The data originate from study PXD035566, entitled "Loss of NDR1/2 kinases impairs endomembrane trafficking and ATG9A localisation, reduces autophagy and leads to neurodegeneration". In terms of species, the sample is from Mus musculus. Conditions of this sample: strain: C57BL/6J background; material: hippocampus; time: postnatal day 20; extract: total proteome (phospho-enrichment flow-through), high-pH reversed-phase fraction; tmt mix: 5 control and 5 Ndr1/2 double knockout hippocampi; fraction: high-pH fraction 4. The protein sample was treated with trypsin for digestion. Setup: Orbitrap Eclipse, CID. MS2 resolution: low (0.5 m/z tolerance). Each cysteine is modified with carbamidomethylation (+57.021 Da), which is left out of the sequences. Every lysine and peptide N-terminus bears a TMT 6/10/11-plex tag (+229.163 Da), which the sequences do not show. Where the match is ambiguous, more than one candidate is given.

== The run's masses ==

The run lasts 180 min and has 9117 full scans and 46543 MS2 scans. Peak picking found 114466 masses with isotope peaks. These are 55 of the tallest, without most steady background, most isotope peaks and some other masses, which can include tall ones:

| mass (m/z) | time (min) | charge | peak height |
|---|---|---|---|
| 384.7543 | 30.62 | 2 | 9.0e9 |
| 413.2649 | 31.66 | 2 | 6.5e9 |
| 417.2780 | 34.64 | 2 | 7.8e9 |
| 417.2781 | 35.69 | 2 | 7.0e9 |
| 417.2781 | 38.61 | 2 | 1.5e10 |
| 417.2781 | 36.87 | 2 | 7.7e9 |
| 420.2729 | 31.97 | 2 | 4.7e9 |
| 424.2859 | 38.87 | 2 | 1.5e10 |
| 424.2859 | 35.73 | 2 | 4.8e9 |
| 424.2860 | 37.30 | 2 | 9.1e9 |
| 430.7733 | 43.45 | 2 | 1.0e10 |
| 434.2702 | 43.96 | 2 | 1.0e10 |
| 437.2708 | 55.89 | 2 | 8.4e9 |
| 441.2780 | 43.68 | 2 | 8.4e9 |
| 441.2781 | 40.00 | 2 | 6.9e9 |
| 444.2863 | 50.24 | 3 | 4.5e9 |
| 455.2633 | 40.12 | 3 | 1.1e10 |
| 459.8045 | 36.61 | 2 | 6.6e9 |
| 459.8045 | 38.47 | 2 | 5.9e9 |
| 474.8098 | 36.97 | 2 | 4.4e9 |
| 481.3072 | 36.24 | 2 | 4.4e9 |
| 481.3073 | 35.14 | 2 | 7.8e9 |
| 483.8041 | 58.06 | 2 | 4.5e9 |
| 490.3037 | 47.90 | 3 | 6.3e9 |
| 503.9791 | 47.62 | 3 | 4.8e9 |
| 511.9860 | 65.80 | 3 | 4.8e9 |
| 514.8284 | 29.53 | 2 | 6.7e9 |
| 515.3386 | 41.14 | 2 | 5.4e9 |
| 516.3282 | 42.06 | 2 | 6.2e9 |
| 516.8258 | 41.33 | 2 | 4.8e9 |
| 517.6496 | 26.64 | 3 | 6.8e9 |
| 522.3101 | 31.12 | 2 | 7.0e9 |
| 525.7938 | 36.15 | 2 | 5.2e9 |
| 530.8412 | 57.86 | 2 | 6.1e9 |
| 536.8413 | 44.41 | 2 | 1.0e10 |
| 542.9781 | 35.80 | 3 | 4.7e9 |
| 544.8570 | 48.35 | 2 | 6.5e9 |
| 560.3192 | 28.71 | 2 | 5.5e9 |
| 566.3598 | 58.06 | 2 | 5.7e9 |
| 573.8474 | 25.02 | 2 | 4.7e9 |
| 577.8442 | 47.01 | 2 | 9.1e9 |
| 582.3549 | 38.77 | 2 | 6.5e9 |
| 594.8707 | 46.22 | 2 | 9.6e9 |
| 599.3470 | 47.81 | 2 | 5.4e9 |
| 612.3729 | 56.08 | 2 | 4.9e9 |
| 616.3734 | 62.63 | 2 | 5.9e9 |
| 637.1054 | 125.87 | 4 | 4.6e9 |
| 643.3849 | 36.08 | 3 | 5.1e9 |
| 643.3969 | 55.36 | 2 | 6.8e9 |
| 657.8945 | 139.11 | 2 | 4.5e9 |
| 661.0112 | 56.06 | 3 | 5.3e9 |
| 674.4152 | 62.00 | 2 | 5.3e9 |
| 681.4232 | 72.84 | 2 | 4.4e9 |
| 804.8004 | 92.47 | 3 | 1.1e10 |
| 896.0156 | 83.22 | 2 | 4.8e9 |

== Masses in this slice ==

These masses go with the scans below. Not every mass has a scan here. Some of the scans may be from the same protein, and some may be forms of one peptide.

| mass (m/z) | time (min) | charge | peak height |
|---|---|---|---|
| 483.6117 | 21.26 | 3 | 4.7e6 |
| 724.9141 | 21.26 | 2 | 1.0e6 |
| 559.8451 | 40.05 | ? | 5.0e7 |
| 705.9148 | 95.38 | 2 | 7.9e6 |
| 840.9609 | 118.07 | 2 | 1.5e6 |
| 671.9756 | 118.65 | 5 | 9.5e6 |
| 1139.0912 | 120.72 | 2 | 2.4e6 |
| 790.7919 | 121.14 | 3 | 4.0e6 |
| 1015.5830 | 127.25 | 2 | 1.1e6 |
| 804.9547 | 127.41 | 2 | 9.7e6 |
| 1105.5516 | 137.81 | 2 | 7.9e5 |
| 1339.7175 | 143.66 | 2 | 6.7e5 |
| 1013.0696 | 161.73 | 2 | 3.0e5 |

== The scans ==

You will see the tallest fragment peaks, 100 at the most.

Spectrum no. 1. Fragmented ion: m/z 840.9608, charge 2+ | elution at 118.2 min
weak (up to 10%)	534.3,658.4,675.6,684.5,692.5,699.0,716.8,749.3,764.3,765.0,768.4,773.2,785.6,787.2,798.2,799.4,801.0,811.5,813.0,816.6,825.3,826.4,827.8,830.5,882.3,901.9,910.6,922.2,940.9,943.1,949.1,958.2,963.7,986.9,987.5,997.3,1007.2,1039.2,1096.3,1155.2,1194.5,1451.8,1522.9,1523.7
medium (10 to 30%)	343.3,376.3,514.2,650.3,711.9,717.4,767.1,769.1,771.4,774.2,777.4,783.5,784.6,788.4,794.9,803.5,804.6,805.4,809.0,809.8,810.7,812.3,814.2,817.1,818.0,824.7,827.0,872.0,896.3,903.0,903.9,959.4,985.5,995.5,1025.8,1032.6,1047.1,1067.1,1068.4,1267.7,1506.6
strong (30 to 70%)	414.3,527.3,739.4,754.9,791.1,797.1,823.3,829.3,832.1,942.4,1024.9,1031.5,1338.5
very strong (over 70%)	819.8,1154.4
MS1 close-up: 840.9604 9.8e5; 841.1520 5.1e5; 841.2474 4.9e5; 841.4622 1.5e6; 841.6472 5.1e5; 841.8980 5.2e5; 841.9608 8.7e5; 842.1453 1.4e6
Ions assigned: 650.3 y(5) | 942.4 y(7) +YE | 1154.4 y(9) +PD | 1267.7 y(10) +L | 1338.5 y(11) +A | 343.3 b(1) +L | 414.3 b(2) +A | 527.3 b(3) +L | 739.4 b(5) +PD | 1031.5 b(7) +YE | 1194.5 b(8) +Y | 832.1 parent-H2O^2 | 1032.6 b(7)+i | 1155.2 y(9)+i
Assignment: LALPDYEYLAQR
Reliability: 99%
From: Centriolar satellite-associated tubulin polyglutamylase complex regulator 1 (Cstpp1, Q8BHR8)

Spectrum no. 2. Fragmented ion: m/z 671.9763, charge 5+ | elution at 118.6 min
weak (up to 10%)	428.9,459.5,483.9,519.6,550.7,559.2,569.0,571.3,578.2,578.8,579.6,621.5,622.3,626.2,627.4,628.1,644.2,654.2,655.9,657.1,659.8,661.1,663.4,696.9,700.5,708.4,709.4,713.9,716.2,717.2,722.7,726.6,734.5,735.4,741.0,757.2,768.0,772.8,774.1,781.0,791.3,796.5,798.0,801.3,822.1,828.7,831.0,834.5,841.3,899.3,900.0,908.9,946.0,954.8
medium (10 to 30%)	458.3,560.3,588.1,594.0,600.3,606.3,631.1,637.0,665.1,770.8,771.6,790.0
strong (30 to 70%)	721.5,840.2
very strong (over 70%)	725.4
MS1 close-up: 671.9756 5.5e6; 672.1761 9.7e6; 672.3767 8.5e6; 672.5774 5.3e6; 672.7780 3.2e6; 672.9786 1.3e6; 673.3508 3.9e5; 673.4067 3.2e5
Ions assigned: 725.4 y(6) | 606.3 y(16)^3 | 458.3 b(2) +LD | 700.5 b(4) +LE | 665.1 b(9)^2 | 721.5 b(10)^2 +L | 770.8 b(11)^2 +V | 594.0 b(13)^3 +HT | 637.0 b(14)^3 +E | 600.3 b(8)^2 or y(16)-H2O^3 | 840.2 y(15)^2 or b(20)^3
Assignment: LDLERETIELVHTEPTNVAQLPSRIPR
Reliability: 99%
From: Twinfilin-2 (Twf2, Q9Z0P5)

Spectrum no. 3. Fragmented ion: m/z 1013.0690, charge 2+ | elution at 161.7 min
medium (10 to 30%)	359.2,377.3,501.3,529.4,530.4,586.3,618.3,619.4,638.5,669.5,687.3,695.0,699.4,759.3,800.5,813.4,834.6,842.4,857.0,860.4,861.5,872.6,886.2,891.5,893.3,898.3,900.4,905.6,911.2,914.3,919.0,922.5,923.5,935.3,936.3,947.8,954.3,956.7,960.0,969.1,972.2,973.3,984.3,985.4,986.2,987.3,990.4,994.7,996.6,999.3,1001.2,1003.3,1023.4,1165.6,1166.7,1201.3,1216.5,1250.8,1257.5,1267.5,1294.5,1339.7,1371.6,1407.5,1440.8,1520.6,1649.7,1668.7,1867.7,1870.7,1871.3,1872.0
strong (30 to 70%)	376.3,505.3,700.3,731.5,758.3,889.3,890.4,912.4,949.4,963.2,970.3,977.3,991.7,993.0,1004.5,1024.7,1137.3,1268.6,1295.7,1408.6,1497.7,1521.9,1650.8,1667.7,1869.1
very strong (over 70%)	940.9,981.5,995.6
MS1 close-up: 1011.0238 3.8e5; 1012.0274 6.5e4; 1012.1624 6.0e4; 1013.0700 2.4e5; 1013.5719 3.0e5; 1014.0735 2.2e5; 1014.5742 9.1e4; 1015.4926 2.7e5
Ions assigned: 376.3 y(1) +K | 505.3 y(2) +E | 618.3 y(3) +I | 731.5 y(4) +L | 860.4 y(5) +E | 1023.4 y(6) +Y | 359.2 b(1) +E | 529.4 b(3) +GL | 586.3 b(4) +G | 687.3 b(5) +T | 758.3 b(6) +A | 1165.6 b(9) +MLY | 1294.5 b(10) +E | 1520.6 b(12) +LI | 1649.7 b(13) +E | 501.3 a(3) | 861.5 a(7) | 759.3 b(6)+i | 1166.7 b(9)+i
Assignment: EGLGTAMLYELIEK
Reliability: 99%
From: E3 ubiquitin-protein ligase RNF25 (Rnf25, Q9QZR0)

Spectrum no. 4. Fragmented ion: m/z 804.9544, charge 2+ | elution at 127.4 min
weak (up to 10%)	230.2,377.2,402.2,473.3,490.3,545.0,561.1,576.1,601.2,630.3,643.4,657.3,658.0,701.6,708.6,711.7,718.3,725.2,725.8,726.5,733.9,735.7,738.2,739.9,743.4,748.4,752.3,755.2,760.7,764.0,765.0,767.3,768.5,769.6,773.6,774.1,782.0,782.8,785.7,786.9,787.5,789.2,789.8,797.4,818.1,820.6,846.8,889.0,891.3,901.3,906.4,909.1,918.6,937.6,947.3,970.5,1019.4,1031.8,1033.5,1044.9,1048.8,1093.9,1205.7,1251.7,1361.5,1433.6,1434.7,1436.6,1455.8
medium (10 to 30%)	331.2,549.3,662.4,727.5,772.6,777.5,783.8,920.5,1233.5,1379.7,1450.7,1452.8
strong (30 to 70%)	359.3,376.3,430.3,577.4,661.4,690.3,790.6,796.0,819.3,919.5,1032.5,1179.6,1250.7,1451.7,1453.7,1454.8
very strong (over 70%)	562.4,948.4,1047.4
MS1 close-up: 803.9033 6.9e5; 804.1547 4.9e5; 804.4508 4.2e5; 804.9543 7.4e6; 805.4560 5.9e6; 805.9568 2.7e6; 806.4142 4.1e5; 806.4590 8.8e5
Ions assigned: 376.3 y(1) +K | 562.4 y(2) +W | 661.4 y(3) +V | 790.6 y(4) +E | 919.5 y(5) +E | 1032.5 y(6) +L | 1179.6 y(7) +F | 1250.7 y(8) +A | 359.3 b(1) +E | 430.3 b(2) +A | 577.4 b(3) +F | 690.3 b(4) +L | 819.3 b(5) +E | 948.4 b(6) +E | 1047.4 b(7) +V | 1233.5 b(8) +W | 643.4 y(3)-H2O | 331.2 a(1) | 402.2 a(2) | 549.3 a(3) | 796.0 parent-H2O^2 | 377.2 y(1)+i | 662.4 y(3)+i | 920.5 y(5)+i | 1033.5 y(6)+i | 1251.7 y(8)+i
Assignment: EAFLEEVWK
Reliability: 99%
From: Valine--tRNA ligase (Vars1, Q9Z1Q9)

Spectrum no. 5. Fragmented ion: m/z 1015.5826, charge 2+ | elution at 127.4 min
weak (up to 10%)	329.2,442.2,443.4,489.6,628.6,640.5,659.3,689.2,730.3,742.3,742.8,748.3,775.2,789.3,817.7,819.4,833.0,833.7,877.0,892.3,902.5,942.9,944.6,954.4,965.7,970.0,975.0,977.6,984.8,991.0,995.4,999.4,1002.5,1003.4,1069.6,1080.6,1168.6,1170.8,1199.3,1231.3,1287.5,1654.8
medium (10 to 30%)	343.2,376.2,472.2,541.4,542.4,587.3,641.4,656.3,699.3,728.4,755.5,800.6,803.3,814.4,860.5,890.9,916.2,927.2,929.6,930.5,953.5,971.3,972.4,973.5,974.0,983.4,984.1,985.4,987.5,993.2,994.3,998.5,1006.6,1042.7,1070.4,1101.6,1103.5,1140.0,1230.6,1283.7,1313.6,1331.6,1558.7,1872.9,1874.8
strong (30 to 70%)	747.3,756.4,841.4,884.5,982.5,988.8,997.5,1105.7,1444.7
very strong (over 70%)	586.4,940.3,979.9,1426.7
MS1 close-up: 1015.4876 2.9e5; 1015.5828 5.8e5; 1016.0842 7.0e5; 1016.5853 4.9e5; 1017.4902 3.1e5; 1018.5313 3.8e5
Ions assigned: 376.2 y(1) +K | 586.4 y(3) +PL | 800.6 y(5) +TI | 929.6 y(6) +E | 1042.7 y(7) +L | 1170.8 y(8) +Q | 1283.7 y(9) +I | 1558.7 y(11) +CD | 343.2 b(1) +I | 472.2 b(2) +E | 747.3 b(4) +CD | 860.5 b(5) +I | 1101.6 b(7) +QL | 1230.6 b(8) +E | 1331.6 b(9) +T | 1444.7 b(10) +I | 1654.8 b(12) +PL | 1313.6 b(9)-H2O | 1426.7 b(10)-H2O | 1006.6 parent-H2O^2 | 587.3 y(3)+i | 748.3 b(4)+i | 930.5 y(6)+i
Assignment: IECDIQLETIPLK
Reliability: 99%
From: Vacuolar protein sorting 13D (Vps13d, B1ART2)

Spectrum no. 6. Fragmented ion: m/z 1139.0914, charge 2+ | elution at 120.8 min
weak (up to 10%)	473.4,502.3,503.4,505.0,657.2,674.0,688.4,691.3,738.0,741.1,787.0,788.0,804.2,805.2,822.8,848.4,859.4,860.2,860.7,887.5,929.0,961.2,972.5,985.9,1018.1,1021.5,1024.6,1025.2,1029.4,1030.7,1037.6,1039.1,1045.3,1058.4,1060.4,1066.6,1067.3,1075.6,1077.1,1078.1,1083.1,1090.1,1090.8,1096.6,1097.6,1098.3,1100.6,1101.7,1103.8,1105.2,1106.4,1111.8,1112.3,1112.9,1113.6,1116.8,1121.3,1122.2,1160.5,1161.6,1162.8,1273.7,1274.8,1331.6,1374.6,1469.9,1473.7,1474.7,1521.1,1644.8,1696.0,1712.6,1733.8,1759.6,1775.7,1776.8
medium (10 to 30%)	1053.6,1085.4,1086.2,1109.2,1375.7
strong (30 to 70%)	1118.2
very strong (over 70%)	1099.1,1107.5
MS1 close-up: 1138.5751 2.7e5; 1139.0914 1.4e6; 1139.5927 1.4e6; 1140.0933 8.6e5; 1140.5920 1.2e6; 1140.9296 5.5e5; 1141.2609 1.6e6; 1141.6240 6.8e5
Ions assigned: no ion series assigned
Assignment: not identified

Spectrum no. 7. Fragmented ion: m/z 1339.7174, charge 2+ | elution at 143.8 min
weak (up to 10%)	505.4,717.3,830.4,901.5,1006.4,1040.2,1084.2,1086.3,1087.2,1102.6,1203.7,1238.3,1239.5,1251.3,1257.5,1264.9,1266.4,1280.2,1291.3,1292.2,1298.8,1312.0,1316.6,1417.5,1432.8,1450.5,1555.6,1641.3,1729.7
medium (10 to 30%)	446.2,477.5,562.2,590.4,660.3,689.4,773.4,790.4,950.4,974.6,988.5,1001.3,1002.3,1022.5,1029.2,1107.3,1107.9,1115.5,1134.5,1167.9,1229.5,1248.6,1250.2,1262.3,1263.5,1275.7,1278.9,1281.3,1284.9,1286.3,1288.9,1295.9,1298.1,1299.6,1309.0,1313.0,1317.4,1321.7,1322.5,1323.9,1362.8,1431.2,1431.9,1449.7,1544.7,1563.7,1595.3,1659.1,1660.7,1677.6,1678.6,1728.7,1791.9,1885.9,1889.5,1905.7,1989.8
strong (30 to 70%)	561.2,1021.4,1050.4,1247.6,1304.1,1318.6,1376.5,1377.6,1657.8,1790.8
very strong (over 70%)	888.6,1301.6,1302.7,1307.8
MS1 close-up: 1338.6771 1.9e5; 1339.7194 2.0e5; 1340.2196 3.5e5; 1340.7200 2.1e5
Ions assigned: 477.5 y(2) +TK | 590.4 y(3) +I | 689.4 y(4) +V | 790.4 y(5) +T | 950.4 y(6) +C | 1021.4 y(7) +A | 1134.5 y(8) +I | 1247.6 y(9) +L | 1362.8 y(10) +D | 1449.7 y(11) +S | 1563.7 y(12) +N | 1677.6 y(13) +N | 1790.8 y(14) +L | 446.2 b(2) +TD | 561.2 b(3) +D | 660.3 b(4) +V | 773.4 b(5) +L | 888.6 b(6) +D | 1001.3 b(7) +L | 1115.5 b(8) +N | 1229.5 b(9) +N | 1316.6 b(10) +S | 1544.7 b(12) +DL | 1657.8 b(13) +I | 1728.7 b(14) +A | 1989.8 b(16) +CT | 1298.8 b(10)-H2O | 1299.6 b(10)-NH3 | 562.2 b(3)+i | 1002.3 b(7)+i | 1022.5 y(7)+i | 1248.6 y(9)+i | 1450.5 y(11)+i | 1678.6 y(13)+i | 1729.7 b(14)+i | 1791.9 y(14)+i
Assignment: TDDVLDLNNSDLIACTVITK
Reliability: 99%
From: Protein CLEC16A (Clec16a, Q80U30)

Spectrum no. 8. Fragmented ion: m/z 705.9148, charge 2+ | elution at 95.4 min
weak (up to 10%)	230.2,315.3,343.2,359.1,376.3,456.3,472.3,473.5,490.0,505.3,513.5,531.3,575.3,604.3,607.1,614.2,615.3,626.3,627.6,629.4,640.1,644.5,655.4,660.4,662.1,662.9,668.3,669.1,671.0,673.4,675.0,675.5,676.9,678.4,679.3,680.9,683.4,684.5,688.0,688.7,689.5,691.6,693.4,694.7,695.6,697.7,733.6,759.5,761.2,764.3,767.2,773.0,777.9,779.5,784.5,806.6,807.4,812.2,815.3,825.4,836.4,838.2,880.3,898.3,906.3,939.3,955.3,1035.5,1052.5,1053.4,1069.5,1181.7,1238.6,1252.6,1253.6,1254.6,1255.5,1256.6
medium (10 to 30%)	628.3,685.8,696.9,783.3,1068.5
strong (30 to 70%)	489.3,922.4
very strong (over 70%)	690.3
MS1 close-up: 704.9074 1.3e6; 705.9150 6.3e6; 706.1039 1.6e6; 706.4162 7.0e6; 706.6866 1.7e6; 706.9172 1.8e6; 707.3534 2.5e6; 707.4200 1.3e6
Ions assigned: 376.3 y(1) +K | 489.3 y(2) +P(ox) | 604.3 y(3) +D | 955.3 y(6) +YTS | 1068.5 y(7) +I | 343.2 b(1) +L | 456.3 b(2) +I | 922.4 b(6) | 1035.5 b(7) +P(ox) | 315.3 a(1) | 696.9 parent-H2O^2 | 1069.5 y(7)+i
Assignment: LIYTSDP(ox)K
Reliability: 90%
From: Vacuolar protein sorting 13D (Vps13d, B1ART2)

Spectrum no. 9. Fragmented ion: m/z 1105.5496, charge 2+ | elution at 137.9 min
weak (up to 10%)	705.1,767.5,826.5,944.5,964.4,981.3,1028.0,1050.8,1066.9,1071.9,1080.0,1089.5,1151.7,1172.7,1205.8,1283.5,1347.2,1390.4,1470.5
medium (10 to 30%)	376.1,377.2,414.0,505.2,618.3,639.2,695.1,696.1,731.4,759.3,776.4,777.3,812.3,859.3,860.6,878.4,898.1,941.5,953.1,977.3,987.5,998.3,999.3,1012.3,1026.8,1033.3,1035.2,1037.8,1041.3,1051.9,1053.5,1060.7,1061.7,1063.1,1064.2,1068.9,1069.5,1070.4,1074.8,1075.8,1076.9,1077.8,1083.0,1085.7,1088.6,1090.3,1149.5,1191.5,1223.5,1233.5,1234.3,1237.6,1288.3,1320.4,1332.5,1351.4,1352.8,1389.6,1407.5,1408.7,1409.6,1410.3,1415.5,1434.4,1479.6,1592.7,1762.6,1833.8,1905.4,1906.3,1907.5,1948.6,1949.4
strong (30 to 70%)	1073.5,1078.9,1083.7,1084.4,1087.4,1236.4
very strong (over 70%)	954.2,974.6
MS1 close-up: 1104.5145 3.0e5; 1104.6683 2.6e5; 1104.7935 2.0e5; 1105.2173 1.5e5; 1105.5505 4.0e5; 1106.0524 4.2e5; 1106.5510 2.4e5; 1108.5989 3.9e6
Ions assigned: 777.3 y(7) | 878.4 y(8) +T | 977.3 y(9) +V | 1236.4 y(11) +MQ | 1351.4 y(12) +D | 1479.6 y(13) +Q | 1592.7 y(14) +L | 1762.6 y(16) +GL | 1833.8 y(17) +A | 505.2 b(3) +FAG | 618.3 b(4) +L | 731.4 b(5) +L | 859.3 b(6) +Q | 974.6 b(7) +D | 1233.5 b(9) +MQ | 1087.4 b(8)-H2O | 377.2 b(1) or y(3) | 1237.6 y(11)+i
Assignment: FAGLLQDMQVTGVEDDSR
Reliability: 99%
From: Protein CLEC16A (Clec16a, Q80U30)

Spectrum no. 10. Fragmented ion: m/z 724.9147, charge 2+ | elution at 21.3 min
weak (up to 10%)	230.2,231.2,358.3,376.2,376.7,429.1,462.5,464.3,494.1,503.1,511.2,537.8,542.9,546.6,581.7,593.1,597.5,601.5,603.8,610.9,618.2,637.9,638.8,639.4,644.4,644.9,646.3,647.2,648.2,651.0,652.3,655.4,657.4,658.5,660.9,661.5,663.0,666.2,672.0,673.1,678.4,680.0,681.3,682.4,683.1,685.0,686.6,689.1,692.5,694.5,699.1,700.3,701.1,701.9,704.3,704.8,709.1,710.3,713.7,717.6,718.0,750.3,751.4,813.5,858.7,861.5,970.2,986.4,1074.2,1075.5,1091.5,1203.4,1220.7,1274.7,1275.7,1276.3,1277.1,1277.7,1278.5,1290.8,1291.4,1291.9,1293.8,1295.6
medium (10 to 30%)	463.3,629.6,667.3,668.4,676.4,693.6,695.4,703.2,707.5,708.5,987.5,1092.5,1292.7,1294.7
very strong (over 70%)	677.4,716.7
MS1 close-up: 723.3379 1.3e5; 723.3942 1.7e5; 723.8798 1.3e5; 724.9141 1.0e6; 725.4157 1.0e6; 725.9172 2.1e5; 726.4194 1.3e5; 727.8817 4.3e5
Ions assigned: 376.2 y(1) +K | 463.3 y(2) +S | 693.6 y(4) +TE | 1091.5 y(8) | 546.6 y(8)^2 | 986.4 b(7) | 676.4 y(4)-NH3 | 681.3 b(4)-H2O | 694.5 y(4)+i
Assignment: QANRGTESK
Reliability: 95%
From: Trafficking protein particle complex subunit 3 (Trappc3, O55013)

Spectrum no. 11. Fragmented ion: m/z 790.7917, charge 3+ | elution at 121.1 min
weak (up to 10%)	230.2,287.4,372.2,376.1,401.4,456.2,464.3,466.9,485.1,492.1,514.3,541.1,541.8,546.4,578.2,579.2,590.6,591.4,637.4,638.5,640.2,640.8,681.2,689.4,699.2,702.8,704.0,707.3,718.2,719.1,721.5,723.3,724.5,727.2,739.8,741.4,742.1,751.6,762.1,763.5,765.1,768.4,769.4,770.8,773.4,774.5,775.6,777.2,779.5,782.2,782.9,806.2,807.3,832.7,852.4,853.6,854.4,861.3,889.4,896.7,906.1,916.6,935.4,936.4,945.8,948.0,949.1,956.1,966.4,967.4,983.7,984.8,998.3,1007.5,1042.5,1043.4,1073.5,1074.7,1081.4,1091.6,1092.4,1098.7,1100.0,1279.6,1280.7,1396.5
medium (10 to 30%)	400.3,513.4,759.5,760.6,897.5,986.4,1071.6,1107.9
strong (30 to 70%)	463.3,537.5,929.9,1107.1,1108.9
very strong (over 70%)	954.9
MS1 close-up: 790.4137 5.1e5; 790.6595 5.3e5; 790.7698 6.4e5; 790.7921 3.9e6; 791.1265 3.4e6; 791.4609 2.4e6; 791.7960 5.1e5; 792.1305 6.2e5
Ions assigned: 463.3 y(2) +SK | 707.3 y(4) +ED | 935.4 y(6) +EV | 1091.6 y(7) +R | 929.9 y(14)^2 | 986.4 y(15)^2 +I | 1042.5 y(16)^2 +I | 400.3 b(2) +GI | 513.4 b(3) +I | 852.4 b(6) +PLE | 897.5 b(14)^2 | 954.9 b(15)^2 +D | 1073.5 y(7)-H2O | 372.2 a(2) | 401.4 b(2)+i | 464.3 y(2)+i | 514.3 b(3)+i | 853.6 b(6)+i | 936.4 y(6)+i
Assignment: GIIPLENLSIREVEDSK
Reliability: 99%
From: Cytohesin-1 (Cyth1, Q9QX11)

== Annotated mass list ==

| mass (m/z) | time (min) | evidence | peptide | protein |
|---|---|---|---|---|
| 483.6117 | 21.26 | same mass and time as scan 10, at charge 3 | QANRGTESK | Trappc3 |
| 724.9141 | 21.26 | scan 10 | QANRGTESK | Trappc3 |
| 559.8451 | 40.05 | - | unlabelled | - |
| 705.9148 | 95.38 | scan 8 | LIYTSDP(ox)K | Vps13d |
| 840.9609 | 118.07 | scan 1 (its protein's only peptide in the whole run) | LALPDYEYLAQR | Cstpp1 (rests on one peptide) |
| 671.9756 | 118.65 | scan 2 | LDLERETIELVHTEPTNVAQLPSRIPR | Twf2 |
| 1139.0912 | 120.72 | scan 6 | unlabelled | - |
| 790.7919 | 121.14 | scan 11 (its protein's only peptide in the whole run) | GIIPLENLSIREVEDSK | Cyth1 (rests on one peptide) |
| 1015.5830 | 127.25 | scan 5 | IECDIQLETIPLK | Vps13d |
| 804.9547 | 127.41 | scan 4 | EAFLEEVWK | Vars1 |
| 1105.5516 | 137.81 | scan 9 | FAGLLQDMQVTGVEDDSR | Clec16a |
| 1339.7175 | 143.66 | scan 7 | TDDVLDLNNSDLIACTVITK | Clec16a |
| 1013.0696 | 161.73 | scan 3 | EGLGTAMLYELIEK | Rnf25 |

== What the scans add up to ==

- Scans 5 and 8: 2 peptides of Vacuolar protein sorting 13D (Vps13d, B1ART2). These scans cover residues 266-278 and 863-870 of its 4390 residues.
- Scans 7 and 9: 2 peptides of Protein CLEC16A (Clec16a, Q80U30). These scans cover residues 683-702 and 735-752 of its 1036 residues.